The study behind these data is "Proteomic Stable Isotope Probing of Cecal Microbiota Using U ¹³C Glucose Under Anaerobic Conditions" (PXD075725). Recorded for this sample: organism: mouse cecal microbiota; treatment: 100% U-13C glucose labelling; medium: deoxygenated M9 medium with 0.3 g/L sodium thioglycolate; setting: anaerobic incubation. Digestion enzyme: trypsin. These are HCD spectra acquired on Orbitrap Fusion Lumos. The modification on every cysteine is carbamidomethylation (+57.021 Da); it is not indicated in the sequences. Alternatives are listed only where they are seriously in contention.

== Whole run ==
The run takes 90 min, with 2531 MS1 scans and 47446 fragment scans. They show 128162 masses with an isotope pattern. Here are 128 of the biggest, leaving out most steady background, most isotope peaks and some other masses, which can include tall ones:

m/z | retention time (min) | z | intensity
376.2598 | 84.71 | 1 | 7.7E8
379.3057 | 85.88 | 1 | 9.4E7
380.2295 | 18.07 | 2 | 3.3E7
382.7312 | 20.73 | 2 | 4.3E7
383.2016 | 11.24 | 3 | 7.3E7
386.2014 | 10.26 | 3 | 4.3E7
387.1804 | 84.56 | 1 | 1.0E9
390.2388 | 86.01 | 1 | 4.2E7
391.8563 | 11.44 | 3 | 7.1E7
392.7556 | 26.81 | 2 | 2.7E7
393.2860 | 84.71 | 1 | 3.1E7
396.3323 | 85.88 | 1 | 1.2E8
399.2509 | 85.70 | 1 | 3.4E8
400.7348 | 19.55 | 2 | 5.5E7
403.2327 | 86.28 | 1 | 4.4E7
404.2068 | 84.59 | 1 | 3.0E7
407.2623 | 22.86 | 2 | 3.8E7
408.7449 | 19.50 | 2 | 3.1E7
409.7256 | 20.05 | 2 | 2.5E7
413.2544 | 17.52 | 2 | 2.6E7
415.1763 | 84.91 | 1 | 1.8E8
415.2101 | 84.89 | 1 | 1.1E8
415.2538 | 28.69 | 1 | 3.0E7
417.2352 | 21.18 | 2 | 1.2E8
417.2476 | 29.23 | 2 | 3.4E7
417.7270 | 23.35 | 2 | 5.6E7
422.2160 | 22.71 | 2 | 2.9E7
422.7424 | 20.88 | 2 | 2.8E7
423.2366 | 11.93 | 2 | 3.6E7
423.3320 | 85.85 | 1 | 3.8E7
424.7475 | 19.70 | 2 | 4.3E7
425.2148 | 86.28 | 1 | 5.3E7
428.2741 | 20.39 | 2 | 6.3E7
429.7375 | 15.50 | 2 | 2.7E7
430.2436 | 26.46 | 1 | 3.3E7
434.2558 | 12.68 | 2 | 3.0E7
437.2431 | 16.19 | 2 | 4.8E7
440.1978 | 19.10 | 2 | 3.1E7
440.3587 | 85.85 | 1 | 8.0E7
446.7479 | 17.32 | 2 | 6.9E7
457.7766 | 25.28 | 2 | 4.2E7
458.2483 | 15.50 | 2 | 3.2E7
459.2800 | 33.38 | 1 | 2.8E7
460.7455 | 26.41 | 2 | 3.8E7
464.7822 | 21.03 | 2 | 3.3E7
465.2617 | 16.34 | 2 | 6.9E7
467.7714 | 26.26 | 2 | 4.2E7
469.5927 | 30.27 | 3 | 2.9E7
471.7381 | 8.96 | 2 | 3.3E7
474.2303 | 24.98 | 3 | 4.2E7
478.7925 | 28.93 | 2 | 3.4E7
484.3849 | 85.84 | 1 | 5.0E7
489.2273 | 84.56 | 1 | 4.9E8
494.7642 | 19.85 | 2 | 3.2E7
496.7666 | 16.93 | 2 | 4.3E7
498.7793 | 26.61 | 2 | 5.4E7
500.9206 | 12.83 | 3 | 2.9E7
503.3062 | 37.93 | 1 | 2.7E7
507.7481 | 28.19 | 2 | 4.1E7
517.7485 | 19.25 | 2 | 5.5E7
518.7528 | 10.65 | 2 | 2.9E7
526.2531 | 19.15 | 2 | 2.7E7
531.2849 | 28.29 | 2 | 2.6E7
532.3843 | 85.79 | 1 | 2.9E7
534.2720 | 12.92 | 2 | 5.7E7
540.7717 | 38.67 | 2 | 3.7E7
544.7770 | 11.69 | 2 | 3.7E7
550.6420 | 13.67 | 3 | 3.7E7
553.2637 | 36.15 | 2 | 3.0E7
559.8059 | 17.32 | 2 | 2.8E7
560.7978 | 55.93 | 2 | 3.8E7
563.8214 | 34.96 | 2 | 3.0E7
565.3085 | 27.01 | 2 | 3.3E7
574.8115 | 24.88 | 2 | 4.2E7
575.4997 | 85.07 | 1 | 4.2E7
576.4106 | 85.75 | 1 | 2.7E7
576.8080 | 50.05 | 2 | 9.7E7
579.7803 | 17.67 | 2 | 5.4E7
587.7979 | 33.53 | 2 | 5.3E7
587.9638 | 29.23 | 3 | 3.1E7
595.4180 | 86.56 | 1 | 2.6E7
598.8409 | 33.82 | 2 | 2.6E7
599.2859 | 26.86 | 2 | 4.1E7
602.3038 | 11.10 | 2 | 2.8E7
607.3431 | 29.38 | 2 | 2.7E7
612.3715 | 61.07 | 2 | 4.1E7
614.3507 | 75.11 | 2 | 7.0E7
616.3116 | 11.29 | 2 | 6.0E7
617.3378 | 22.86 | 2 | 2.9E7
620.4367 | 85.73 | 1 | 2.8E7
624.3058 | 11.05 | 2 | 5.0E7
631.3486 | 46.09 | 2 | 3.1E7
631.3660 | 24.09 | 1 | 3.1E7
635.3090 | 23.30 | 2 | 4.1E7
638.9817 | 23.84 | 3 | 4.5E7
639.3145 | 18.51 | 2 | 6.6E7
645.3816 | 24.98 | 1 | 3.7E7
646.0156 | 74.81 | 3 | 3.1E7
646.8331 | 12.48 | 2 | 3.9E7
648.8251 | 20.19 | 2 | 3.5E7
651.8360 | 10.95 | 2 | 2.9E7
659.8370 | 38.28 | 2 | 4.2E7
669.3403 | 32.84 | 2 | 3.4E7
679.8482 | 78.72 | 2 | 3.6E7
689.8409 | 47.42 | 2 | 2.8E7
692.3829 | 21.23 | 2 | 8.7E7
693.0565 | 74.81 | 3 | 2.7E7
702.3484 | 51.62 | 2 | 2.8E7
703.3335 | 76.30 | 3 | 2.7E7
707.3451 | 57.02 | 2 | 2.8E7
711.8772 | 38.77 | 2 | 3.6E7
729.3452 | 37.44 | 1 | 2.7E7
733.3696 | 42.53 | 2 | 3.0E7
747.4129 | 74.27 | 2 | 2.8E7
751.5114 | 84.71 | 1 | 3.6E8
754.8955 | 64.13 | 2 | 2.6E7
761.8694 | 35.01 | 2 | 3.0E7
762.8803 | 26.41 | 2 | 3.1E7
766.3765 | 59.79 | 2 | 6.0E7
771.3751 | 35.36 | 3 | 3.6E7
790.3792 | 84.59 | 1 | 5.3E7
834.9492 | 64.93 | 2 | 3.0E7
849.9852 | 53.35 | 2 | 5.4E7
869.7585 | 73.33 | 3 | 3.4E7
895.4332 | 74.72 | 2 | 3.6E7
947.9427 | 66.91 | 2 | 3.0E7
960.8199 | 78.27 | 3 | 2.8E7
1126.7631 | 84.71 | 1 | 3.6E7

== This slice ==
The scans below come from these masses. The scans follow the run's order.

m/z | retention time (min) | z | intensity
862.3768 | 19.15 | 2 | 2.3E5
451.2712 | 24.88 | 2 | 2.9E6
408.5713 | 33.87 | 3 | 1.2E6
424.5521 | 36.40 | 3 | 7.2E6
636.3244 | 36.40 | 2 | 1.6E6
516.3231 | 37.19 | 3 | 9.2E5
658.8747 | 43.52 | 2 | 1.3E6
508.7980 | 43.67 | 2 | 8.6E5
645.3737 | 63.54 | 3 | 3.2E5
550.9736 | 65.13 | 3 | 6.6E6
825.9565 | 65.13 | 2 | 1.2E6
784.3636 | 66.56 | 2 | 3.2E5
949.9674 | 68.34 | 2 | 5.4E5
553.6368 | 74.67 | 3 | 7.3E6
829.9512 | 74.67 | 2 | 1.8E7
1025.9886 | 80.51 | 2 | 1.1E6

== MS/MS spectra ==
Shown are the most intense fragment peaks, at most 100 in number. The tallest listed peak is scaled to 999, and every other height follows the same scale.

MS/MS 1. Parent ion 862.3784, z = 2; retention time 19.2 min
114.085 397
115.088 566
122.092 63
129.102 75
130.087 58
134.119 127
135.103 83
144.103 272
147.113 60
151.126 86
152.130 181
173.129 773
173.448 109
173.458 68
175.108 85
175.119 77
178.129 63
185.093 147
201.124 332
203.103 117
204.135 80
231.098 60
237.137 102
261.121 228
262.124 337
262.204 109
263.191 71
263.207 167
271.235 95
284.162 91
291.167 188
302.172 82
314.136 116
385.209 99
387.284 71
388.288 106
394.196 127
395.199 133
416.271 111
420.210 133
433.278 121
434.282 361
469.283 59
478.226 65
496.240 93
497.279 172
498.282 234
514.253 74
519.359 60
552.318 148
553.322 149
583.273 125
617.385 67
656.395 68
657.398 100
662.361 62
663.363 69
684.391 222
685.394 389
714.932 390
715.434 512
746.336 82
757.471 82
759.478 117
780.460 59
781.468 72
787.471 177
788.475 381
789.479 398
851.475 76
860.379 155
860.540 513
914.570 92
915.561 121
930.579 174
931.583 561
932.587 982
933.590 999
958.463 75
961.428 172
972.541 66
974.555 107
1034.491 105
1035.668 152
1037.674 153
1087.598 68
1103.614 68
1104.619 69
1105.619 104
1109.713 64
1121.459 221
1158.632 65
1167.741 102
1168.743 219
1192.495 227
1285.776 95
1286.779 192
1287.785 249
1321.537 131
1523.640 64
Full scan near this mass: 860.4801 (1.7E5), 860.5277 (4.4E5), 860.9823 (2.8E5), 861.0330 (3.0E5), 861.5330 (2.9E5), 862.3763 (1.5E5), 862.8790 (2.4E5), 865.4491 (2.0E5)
Interpreted peaks: y1 147.113 | y2 204.135 | y3 291.167 | y7 860.379 | y8 961.428 | y9 1121.459 | y10 1192.495 | y11 1321.537 | y13 1523.640 | b2 201.124 | b3 302.172 | y1-H2O 129.102 | y1-NH3 130.087 | b3-H2O 284.162 | b4-H2O 385.209 | b5-H2O 514.253 | a2 173.129
Best match: TVTTEACTEYYNSGK
Reliability: 0.99

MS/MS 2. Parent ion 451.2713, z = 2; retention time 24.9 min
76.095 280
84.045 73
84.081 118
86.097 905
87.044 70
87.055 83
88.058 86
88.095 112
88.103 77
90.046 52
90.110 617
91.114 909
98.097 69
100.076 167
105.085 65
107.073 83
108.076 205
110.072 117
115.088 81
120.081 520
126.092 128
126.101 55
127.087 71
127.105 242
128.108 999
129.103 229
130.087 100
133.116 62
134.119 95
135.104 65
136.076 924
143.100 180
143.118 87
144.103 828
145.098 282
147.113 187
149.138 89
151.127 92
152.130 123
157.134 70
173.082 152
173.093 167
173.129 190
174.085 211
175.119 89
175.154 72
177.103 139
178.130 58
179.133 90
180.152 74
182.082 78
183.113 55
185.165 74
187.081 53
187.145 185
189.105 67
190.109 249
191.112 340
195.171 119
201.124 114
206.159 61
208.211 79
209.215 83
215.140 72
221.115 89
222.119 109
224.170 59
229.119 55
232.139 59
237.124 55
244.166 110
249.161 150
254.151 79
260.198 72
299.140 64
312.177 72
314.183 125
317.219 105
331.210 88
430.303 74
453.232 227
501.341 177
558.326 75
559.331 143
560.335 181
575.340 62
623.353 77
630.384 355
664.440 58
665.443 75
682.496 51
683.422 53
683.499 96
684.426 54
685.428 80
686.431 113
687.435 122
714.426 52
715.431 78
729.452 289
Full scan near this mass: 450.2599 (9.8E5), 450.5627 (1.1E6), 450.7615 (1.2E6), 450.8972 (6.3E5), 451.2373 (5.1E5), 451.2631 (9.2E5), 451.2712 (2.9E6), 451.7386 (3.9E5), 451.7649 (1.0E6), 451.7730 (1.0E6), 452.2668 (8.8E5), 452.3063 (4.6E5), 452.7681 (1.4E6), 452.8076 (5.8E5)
Interpreted peaks: y1 147.113 | y2 260.198 | y3 317.219 | y4 430.303 | y5 501.341 | y6 630.384 | y7 729.452 | b2 173.093 | y1-H2O 129.103 | y1-NH3 130.087 | b3-H2O 254.151 | a2 145.098 | a3 244.166 | imm E-H2O 84.045 | imm K-NH3 84.081 | imm L/I 86.097
Best match: ATVEALGLK
Reliability: 0.99

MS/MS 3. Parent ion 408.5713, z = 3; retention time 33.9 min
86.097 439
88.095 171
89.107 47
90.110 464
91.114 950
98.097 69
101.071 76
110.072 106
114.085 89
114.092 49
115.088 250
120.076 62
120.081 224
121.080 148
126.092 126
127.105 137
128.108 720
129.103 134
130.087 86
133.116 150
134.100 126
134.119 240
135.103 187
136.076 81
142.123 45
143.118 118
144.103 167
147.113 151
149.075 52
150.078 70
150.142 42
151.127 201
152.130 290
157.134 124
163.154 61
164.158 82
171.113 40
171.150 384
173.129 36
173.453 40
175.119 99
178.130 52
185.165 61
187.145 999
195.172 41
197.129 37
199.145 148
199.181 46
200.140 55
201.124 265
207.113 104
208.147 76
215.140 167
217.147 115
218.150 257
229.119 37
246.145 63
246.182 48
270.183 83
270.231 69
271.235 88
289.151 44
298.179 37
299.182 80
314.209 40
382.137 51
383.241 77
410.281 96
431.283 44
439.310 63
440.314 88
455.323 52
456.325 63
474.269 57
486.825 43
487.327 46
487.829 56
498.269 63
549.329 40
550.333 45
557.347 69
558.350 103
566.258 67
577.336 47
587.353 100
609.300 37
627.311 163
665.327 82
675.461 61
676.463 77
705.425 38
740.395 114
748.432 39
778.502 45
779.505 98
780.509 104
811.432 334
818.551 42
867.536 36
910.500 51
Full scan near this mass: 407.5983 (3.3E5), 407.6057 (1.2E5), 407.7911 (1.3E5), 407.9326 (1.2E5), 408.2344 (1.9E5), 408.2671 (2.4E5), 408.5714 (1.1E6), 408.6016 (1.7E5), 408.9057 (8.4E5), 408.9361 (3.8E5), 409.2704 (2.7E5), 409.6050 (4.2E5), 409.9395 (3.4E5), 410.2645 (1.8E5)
Interpreted peaks: y1 147.113 | y2 246.182 | y3 383.241 | y4 498.269 | y5 627.311 | y6 740.395 | y7 811.432 | y8 910.500 | b2 215.140 | b3 314.209 | y1-H2O 129.103 | y1-NH3 130.087 | y5-H2O 609.300 | b2-H2O 197.129 | a2 187.145 | internal VVA 270.183 | internal EDH 382.137 | imm L/I 86.097 | imm H 110.072
Best match: TIVVAIEDHVK
Reliability: 0.99

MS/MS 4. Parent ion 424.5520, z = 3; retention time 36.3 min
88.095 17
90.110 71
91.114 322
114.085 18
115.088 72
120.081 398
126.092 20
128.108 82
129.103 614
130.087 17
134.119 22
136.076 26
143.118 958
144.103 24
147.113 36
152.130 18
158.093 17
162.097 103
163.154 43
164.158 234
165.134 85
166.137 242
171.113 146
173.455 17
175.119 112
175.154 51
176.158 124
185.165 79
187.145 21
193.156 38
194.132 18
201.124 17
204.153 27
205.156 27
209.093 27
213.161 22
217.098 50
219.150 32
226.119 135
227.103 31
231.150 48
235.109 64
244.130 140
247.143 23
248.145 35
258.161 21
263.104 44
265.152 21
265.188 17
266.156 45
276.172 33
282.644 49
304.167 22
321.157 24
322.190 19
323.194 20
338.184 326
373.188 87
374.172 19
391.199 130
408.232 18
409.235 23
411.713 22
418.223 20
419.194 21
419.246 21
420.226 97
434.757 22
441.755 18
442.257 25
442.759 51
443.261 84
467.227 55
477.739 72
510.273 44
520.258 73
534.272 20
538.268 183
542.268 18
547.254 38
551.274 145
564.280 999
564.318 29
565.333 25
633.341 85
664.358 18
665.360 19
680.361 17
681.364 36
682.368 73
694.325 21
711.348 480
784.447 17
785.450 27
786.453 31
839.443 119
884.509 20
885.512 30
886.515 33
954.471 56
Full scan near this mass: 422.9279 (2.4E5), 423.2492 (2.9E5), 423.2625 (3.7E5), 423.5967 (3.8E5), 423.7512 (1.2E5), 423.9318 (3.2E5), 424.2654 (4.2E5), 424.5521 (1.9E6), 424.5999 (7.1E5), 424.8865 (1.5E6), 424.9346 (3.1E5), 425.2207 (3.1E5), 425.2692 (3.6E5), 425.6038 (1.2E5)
Interpreted peaks: y1 175.119 | y2 338.184 | y3 467.227 | y4 564.280 | y4++ 282.644 | y5 711.348 | y6 839.443 | y6++ 420.226 | y7 954.471 | y7++ 477.739 | y8++ 551.274 | b2 171.113 | y1-NH3 158.093 | y2-NH3 321.157 | y4-NH3 547.254 | y5-NH3 694.325 | y6-NH3++ 411.713 | y8-H2O++ 542.268 | a2 143.118 | internal PE-H2O 209.093 | internal VF-CO 219.150 | internal PE 227.103 | internal FD-CO 235.109 | internal DK 244.130 | internal VF 247.143 | internal FD 263.104 | internal KF 276.172 | internal FPE 374.172 | internal FDK 391.199 | internal FDKF 538.268 | imm F 120.081 | imm Y 136.076
Best match: AVFDKFPEYR
Reliability: 0.99

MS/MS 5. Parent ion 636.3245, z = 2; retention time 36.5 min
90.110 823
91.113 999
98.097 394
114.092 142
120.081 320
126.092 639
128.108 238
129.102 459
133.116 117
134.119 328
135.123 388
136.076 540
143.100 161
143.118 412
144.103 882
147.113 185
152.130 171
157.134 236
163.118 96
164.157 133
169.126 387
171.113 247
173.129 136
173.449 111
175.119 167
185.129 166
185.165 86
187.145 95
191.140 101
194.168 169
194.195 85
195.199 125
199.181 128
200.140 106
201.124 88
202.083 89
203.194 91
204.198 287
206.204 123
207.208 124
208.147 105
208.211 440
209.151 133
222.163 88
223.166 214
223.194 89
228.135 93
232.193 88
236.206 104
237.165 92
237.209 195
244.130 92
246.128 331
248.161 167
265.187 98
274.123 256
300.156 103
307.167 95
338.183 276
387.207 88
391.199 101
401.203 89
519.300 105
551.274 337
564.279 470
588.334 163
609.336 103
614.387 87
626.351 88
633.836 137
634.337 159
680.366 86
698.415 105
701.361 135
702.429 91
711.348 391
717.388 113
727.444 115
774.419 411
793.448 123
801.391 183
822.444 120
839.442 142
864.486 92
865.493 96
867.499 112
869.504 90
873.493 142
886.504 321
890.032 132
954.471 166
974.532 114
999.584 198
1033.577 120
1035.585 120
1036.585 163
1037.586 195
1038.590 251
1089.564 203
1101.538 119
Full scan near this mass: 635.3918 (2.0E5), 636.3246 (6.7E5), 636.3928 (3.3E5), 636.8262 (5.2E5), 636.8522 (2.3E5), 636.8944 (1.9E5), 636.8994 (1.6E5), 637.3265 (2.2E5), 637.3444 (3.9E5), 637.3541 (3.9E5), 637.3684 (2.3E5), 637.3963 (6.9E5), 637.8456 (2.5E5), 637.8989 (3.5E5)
Same neutral mass as scan 4, in a different charge state and at about the same time. Shared peaks include scan 4's b2, y1, y2, y4, y5, y6, y7 and y8++.
Interpreted peaks: y1 175.119 | y2 338.183 | y4 564.279 | y5 711.348 | y6 839.442 | y7 954.471 | y8 1101.538 | y8++ 551.274 | b2 171.113 | a2 143.118 | imm F 120.081 | imm Y 136.076
Best match: AVFDKFPEYR
Reliability: 0.99

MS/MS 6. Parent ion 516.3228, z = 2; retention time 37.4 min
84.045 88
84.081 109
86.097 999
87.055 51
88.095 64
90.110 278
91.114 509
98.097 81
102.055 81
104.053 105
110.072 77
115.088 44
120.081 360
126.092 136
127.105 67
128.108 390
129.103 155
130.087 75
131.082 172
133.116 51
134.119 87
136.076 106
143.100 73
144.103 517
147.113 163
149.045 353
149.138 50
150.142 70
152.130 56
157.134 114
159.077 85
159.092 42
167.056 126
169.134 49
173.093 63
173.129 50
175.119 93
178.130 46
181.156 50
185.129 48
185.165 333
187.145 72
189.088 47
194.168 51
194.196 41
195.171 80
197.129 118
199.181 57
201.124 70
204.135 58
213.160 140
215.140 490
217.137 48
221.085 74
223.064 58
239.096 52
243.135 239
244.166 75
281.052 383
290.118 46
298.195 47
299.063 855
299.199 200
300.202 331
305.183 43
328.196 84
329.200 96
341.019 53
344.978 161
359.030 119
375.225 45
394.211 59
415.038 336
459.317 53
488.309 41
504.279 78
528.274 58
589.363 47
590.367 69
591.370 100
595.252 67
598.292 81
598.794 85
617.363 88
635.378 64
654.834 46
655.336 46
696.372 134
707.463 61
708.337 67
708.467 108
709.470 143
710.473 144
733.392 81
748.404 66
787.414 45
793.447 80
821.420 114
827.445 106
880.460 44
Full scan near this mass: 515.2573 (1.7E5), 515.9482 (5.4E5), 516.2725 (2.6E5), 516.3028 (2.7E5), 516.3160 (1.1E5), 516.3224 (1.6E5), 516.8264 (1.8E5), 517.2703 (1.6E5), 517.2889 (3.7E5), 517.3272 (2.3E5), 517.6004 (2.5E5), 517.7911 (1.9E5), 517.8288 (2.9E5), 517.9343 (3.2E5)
Interpreted peaks: nothing assigned
Best match: no reliable match

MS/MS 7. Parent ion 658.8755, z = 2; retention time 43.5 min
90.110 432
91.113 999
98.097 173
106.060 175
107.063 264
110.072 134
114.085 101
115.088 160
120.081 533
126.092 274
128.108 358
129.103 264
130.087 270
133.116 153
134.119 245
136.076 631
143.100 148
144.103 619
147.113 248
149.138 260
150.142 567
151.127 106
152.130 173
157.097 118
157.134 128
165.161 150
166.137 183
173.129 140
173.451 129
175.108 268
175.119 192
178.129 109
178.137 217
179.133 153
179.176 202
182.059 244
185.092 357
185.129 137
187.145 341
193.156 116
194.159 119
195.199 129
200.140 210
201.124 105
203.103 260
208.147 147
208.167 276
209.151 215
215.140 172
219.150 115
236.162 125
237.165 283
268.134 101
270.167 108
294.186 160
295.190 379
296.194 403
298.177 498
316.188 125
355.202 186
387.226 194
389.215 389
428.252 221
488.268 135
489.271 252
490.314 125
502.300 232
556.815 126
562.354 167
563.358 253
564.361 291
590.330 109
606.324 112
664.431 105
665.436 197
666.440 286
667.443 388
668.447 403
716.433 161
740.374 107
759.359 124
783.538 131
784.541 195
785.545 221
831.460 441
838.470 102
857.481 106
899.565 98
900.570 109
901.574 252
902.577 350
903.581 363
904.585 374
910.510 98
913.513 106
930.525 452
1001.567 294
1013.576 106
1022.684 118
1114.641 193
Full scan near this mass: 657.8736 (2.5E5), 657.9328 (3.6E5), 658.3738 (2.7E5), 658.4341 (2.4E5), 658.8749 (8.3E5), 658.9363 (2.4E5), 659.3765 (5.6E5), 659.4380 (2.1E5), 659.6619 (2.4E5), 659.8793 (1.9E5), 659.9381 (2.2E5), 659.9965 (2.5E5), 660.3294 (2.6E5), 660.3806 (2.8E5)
Interpreted peaks: y1 147.113 | y3 389.215 | y4 502.300 | y6 716.433 | y7 831.460 | y8 930.525 | y9 1001.567 | y10 1114.641 | b2 203.103 | b3 316.188 | b4 387.226 | y1-H2O 129.103 | y1-NH3 130.087 | b2-H2O 185.092 | b3-H2O 298.177 | a2 175.108
Best match: TTIAVDTIINQK
Reliability: 0.99

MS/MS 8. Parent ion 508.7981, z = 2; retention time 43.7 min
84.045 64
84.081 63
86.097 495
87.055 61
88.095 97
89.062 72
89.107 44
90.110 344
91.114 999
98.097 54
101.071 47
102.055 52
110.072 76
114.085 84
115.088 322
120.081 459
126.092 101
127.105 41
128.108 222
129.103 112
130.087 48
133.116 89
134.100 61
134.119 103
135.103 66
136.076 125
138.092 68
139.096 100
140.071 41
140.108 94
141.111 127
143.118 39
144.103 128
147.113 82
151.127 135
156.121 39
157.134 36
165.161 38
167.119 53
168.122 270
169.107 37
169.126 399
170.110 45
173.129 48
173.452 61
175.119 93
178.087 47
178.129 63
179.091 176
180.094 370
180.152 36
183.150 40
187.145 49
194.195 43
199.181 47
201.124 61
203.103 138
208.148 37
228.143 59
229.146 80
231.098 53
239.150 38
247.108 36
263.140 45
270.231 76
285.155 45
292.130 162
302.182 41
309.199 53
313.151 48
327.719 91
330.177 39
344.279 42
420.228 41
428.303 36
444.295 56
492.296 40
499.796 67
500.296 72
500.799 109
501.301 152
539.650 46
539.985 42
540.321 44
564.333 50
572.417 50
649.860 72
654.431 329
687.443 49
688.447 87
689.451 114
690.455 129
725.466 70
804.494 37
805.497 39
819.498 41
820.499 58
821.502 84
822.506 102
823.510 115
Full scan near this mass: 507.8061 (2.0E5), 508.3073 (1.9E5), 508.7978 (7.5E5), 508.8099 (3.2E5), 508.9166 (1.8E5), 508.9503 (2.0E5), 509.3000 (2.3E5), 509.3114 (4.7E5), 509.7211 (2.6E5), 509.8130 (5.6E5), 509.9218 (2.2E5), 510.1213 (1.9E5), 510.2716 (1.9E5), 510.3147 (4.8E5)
Interpreted peaks: y1 175.119 | y4 444.295 | y6 654.431 | y6++ 327.719 | y7 725.466 | b3 292.130 | precursor-H2O++ 499.796 | imm L/I 86.097 | imm F 120.081 | precursor-H2O++ isotope 500.296
Best match: SGFAPIIGVR
Reliability: 0.90

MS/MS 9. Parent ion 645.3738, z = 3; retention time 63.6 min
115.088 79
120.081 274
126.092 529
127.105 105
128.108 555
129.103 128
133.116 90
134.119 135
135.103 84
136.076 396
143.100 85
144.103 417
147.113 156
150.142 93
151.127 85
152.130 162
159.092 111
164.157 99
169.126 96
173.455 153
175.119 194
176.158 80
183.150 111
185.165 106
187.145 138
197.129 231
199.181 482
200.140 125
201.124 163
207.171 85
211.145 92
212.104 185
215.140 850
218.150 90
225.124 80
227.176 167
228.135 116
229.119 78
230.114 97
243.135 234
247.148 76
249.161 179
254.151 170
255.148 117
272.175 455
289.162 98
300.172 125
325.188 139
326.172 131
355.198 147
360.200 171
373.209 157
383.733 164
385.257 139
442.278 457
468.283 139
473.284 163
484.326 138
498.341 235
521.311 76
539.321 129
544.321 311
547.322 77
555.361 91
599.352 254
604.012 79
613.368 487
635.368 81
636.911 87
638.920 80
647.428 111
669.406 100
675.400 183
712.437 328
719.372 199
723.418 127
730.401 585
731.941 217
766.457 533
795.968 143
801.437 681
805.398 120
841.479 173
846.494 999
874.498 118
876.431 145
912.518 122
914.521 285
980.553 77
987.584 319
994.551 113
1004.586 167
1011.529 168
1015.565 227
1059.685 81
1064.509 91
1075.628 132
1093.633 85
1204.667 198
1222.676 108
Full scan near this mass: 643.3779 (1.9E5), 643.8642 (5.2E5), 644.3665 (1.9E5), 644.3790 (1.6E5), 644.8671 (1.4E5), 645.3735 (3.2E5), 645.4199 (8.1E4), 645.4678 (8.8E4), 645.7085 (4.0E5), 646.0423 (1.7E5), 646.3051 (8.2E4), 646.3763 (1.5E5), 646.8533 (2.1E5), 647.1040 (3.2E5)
Interpreted peaks: y1 175.119 | y2 272.175 | y3 385.257 | y4 498.341 | y5 613.368 | y6 712.437 | y7 841.479 | y8 912.518 | y12++ 675.400 | y13++ 731.941 | y14++ 795.968 | b2 229.119 | y2-NH3 255.148 | a2 201.124
Best match: DINQIRPLAAEVDLIPR at M+1
Reliability: 0.85

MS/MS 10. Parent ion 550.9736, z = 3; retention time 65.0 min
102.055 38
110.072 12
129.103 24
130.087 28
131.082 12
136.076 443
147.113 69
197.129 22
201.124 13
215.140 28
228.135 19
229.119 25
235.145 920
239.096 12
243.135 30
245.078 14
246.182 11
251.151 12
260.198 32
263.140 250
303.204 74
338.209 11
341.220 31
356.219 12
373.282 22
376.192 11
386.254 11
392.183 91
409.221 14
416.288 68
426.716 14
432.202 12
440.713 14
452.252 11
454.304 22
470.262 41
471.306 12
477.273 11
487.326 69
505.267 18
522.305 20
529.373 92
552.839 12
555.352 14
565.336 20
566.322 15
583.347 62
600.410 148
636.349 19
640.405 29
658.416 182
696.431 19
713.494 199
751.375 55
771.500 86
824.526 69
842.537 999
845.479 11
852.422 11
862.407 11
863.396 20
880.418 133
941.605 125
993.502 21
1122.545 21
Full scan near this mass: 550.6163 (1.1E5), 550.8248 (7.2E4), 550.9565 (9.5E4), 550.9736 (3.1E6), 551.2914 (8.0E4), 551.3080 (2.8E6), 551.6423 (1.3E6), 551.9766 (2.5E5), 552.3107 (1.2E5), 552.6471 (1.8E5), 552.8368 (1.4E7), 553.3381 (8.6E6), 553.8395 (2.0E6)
Interpreted peaks: y1 147.113 | y2 246.182 | y3 303.204 | y4 416.288 | y5 529.373 | y6 658.416 | y7 771.500 | y7++ 386.254 | b4 409.221 | b5 522.305 | b6 636.349 | b7 751.375 | b7++ 376.192 | b8 880.418 | b8++ 440.713 | b9 993.502 | b10 1122.545 | y1-H2O 129.103 | y1-NH3 130.087 | y6-H2O 640.405 | b8-H2O 862.407 | b8-NH3 863.396 | b8-NH3++ 432.202 | a2 131.082 | a8 852.422 | internal LEI-H2O 338.209 | internal LEI 356.219 | imm E 102.055 | imm H 110.072
Best match: GTLHLNDELEILGVK
Reliability: 0.99

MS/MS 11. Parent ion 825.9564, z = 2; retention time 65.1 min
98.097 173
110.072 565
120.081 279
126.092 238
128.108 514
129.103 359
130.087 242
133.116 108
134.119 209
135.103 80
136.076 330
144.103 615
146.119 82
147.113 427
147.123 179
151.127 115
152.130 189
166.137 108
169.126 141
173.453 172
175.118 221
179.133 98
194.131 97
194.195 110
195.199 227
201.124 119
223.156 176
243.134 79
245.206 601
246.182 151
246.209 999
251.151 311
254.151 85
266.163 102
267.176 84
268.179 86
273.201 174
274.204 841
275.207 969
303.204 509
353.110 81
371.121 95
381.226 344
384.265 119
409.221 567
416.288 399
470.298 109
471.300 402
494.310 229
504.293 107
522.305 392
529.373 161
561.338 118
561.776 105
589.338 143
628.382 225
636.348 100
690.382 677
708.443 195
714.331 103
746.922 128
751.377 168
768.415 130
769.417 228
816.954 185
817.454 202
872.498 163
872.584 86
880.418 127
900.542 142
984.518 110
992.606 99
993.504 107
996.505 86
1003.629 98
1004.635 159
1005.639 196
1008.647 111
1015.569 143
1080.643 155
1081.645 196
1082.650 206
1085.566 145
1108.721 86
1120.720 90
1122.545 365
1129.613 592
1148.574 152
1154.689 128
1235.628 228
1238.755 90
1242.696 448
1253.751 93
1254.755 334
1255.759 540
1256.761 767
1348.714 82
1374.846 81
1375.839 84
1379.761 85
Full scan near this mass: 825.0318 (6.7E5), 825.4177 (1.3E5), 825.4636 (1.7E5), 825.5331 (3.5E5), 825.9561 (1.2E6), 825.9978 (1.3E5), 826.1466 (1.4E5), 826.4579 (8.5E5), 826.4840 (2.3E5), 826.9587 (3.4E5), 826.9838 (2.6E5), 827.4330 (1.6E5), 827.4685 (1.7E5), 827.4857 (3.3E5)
The same neutral mass as scan 10, in a different charge state and at about the same time. The peaks in common include scan 10's b8, b9, b10, y1, y2, y3, y4 and y5.
Interpreted peaks: y1 147.113 | y2 246.182 | y3 303.204 | y4 416.288 | y5 529.373 | y8 900.542 | y9 1015.569 | y10 1129.613 | y11 1242.696 | y12 1379.761 | y12++ 690.382 | y13++ 746.922 | b4 409.221 | b5 522.305 | b6 636.348 | b7 751.377 | b8 880.418 | b9 993.504 | b10 1122.545 | b10++ 561.776 | b11 1235.628 | b12 1348.714 | y1-H2O 129.103 | y1-NH3 130.087 | b3-H2O 254.151 | b5-H2O 504.293 | a4 381.226 | a5 494.310 | precursor-H2O++ 816.954 | imm H 110.072 | precursor-H2O++ isotope 817.454
Best match: GTLHLNDELEILGVK
Reliability: 0.99

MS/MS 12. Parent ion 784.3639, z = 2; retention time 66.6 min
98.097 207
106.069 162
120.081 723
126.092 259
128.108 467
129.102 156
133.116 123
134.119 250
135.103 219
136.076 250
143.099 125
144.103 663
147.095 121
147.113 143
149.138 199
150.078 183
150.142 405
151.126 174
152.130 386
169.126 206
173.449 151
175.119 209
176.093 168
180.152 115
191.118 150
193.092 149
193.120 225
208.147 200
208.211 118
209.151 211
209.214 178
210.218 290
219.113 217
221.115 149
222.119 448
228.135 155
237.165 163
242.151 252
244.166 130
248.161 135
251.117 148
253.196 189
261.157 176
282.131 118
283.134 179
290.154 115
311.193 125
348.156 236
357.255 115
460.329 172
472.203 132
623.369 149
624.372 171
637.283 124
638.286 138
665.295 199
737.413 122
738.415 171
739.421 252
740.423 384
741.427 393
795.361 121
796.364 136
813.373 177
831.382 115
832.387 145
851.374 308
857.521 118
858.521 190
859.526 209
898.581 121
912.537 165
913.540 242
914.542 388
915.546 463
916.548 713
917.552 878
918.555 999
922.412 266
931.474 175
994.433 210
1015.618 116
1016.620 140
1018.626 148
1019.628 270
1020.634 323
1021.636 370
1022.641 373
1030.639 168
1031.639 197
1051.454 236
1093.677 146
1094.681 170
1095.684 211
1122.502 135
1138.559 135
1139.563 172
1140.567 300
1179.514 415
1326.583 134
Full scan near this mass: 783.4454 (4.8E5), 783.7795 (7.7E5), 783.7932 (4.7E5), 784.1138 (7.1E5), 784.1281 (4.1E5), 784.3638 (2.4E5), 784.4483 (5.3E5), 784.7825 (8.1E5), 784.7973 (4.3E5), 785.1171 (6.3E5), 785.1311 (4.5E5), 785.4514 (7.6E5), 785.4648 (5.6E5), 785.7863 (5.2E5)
Interpreted peaks: y1 175.119 | y5 665.295 | y6 851.374 | y7 922.412 | y8 1051.454 | y9 1122.502 | y10 1179.514 | y11 1326.583 | b3 242.151 | imm F 120.081
Best match: AGIFGAEAWTEEMR
Reliability: 0.90

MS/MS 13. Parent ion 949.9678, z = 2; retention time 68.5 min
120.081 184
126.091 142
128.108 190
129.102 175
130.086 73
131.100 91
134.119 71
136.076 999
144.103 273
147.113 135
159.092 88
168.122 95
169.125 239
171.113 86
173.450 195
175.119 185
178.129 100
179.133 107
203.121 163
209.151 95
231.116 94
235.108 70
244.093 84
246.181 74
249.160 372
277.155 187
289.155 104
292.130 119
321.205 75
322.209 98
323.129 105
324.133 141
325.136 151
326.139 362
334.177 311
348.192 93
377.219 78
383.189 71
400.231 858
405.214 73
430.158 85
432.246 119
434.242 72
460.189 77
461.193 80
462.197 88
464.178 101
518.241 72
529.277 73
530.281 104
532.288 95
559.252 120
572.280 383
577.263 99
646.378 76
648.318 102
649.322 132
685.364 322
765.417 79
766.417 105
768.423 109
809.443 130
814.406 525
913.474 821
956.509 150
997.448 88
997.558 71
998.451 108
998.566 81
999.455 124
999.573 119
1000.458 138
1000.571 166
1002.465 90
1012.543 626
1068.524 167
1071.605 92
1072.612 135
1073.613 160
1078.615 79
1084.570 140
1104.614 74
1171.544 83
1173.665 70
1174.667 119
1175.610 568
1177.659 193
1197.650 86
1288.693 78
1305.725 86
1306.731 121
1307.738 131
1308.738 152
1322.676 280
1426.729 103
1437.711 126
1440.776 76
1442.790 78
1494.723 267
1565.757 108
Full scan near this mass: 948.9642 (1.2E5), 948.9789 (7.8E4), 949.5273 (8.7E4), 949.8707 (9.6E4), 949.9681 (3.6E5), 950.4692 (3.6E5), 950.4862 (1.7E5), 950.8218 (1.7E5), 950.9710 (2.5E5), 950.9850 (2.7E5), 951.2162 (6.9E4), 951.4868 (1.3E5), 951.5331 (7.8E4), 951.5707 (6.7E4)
Interpreted peaks: y1 175.119 | y4 400.231 | y6 572.280 | y7 685.364 | y8 814.406 | y9 913.474 | y10 1012.543 | y11 1175.610 | y12 1322.676 | y13 1437.711 | y14 1494.723 | y15 1565.757 | b2 171.113 | b3 334.177 | b4 405.214 | b6 577.263 | b6-H2O 559.252 | a4 377.219 | internal YA 235.108 | internal AGD 244.093 | internal GYA 292.130 | imm F 120.081 | imm Y 136.076
Best match: IGYAGDFYVVEIGDGPAR
Reliability: 0.99

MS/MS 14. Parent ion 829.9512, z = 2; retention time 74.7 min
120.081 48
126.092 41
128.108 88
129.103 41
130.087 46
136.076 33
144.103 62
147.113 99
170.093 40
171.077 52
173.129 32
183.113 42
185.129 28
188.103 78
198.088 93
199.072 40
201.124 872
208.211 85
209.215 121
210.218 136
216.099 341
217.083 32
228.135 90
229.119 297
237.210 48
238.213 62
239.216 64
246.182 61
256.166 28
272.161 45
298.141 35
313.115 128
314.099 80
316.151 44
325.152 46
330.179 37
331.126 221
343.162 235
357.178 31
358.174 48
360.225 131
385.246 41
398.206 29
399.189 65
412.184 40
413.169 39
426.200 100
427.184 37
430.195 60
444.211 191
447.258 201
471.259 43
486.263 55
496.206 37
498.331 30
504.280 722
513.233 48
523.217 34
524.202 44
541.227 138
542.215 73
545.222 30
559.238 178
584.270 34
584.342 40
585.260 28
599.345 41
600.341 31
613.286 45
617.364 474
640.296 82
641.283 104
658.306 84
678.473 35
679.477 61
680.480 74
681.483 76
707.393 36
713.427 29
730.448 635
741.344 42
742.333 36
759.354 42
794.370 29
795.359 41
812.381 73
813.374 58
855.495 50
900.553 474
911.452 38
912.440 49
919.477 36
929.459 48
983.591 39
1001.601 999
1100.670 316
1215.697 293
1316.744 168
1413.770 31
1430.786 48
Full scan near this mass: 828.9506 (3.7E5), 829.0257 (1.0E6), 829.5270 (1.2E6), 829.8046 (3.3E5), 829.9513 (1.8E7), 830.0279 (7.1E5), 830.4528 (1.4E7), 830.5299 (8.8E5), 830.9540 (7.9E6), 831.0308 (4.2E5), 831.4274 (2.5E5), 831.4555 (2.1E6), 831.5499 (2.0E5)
Interpreted peaks: y1 147.113 | y2 246.182 | y3 360.225 | y4 447.258 | y5 504.280 | y6 617.364 | y7 730.448 | y9 900.553 | y10 1001.601 | y11 1100.670 | y12 1215.697 | y13 1316.744 | y14 1430.786 | b2 229.119 | b3 343.162 | b4 444.211 | b5 559.238 | b6 658.306 | b7 759.354 | b9 929.459 | y1-H2O 129.103 | y1-NH3 130.087 | y5-H2O 486.263 | y6-NH3 600.341 | y7-NH3 713.427 | y10-H2O 983.591 | y14-NH3 1413.770 | b3-H2O 325.152 | b4-H2O 426.200 | b4-NH3 427.184 | b5-H2O 541.227 | b5-NH3 542.215 | b6-H2O 640.296 | b6-NH3 641.283 | b7-H2O 741.344 | b7-NH3 742.333 | b8-H2O 812.381 | b9-H2O 911.452 | b9-NH3 912.440 | a2 201.124 | internal NT-CO 188.103 | internal NT-H2O 198.088 | internal TD-H2O 199.072 | internal NT 216.099 | internal TD 217.083 | internal LN 228.135 | internal VTA 272.161 | internal TDV-H2O 298.141 | internal NTD-H2O 313.115 | internal TDV 316.151 | internal NTD 331.126 | internal GSNV 358.174 | internal TAVL 385.246 | internal NTDV 430.195
Best match: DLNTDVTAVLLGSNVK
Reliability: 0.99

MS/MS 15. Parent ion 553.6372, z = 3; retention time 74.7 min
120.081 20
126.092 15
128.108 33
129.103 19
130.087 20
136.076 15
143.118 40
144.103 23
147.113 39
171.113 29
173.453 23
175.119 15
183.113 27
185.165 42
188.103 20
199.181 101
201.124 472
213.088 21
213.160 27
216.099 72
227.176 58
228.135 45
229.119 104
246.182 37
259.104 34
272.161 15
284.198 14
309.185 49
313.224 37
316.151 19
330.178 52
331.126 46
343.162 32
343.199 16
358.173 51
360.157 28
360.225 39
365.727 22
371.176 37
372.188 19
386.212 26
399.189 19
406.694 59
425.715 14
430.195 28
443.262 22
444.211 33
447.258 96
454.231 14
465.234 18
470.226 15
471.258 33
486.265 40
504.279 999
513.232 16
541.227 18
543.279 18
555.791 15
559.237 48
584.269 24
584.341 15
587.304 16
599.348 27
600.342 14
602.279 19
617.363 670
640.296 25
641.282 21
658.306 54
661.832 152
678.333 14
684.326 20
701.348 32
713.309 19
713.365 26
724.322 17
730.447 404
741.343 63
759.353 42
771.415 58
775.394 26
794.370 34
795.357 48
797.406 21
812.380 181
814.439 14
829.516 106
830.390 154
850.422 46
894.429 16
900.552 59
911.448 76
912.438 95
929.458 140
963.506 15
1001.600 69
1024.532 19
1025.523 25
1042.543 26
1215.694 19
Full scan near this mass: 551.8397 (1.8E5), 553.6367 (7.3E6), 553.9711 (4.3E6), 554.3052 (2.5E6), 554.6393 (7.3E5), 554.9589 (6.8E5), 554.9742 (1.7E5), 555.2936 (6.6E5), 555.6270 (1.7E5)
The same neutral mass as scan 14, in a different charge state and at about the same time. Shared peaks include scan 14's y3, y4, y5, y6, y7, y9, y10 and y12.
Interpreted peaks: y1 147.113 | y2 246.182 | y3 360.225 | y4 447.258 | y5 504.279 | y6 617.363 | y6++ 309.185 | y7 730.447 | y7++ 365.727 | y8 829.516 | y9 900.552 | y10 1001.600 | y12 1215.694 | b2 229.119 | b3 343.162 | b4 444.211 | b5 559.237 | b6 658.306 | b7 759.353 | b8 830.390 | b9 929.458 | b10 1042.543 | y1-H2O 129.103 | y1-NH3 130.087 | y3-NH3 343.199 | y5-H2O 486.265 | y6-H2O 599.348 | y6-NH3 600.342 | b5-H2O 541.227 | b6-H2O 640.296 | b6-NH3 641.282 | b7-H2O 741.343 | b8-H2O 812.380 | b9-H2O 911.448 | b9-NH3 912.438 | b10-H2O 1024.532 | b10-NH3 1025.523 | a2 201.124 | internal AV-CO 143.118 | internal AV 171.113 | internal VL-CO 185.165 | internal NT-CO 188.103 | internal LL-CO 199.181 | internal VL 213.160 | internal NT 216.099 | internal LL 227.176 | internal LN 228.135 | internal GSN 259.104 | internal VTA 272.161 | internal AVL 284.198 | internal TDV 316.151 | internal NTD 331.126 | internal GSNV 358.173 | internal LGSN 372.188 | internal NTDV 430.195
Best match: DLNTDVTAVLLGSNVK
Reliability: 0.99

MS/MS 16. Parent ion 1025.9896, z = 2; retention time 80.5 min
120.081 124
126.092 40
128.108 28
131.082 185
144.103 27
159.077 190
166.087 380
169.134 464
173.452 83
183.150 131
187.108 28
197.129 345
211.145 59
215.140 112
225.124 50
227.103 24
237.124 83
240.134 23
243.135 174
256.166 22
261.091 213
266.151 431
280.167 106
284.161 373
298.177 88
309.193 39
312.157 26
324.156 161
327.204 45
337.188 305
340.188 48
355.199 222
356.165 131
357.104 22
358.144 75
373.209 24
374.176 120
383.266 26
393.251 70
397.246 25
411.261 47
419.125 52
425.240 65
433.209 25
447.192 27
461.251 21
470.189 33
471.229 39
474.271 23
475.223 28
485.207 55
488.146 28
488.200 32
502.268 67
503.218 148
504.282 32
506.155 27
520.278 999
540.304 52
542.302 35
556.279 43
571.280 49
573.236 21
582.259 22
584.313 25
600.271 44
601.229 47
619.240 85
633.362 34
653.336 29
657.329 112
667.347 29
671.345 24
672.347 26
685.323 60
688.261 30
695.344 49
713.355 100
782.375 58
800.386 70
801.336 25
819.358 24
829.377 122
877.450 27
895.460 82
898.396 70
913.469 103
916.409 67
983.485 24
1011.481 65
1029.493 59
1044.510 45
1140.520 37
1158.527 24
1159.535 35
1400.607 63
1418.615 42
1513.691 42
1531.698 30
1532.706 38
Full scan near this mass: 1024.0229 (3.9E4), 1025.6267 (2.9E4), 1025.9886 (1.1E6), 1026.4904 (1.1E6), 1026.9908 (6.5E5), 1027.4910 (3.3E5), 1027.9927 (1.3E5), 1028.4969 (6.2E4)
Interpreted peaks: y1 166.087 | y2 237.124 | y3 324.156 | y5 520.278 | y6 633.362 | b2 243.135 | b3 374.176 | b4 503.218 | b5 600.271 | b6 713.355 | b7 800.386 | b8 913.469 | b9 1044.510 | b10 1159.535 | b13 1418.615 | b14 1531.698 | y5-H2O 502.268 | b2-H2O 225.124 | b3-H2O 356.165 | b4-H2O 485.207 | b5-H2O 582.259 | b6-H2O 695.344 | b7-H2O 782.375 | b8-H2O 895.460 | b13-H2O 1400.607 | b14-H2O 1513.691 | a2 215.140 | a4 475.223 | internal PVS-H2O 266.151 | internal PIS-H2O 280.167 | internal PVS 284.161 | internal PIS 298.177 | internal EPI 340.188 | internal PVSA 355.199 | internal MEP 358.144 | internal SLPV 397.246 | internal PISI 411.261 | internal MDGD 419.125 | internal SIMD 447.192 | internal LMEP 471.229 | internal PISIM 542.302 | internal PISIMD 657.329 | imm F 120.081 | b14 isotope 1532.706
Best match: ELMEPISIMDGDSLPVSAF
Reliability: 0.99

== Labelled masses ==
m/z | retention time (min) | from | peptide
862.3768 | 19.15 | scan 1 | TVTTEACTEYYNSGK
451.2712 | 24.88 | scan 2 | ATVEALGLK
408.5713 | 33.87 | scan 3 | TIVVAIEDHVK
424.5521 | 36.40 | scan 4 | AVFDKFPEYR
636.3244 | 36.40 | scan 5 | AVFDKFPEYR
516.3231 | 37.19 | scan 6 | unknown
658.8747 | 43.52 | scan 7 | TTIAVDTIINQK
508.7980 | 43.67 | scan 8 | SGFAPIIGVR
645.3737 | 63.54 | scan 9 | DINQIRPLAAEVDLIPR at M+1
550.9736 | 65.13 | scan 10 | GTLHLNDELEILGVK
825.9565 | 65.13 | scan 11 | GTLHLNDELEILGVK
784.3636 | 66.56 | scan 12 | AGIFGAEAWTEEMR
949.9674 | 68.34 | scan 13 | IGYAGDFYVVEIGDGPAR
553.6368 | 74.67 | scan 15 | DLNTDVTAVLLGSNVK
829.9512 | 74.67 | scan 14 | DLNTDVTAVLLGSNVK
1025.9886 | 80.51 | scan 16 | ELMEPISIMDGDSLPVSAF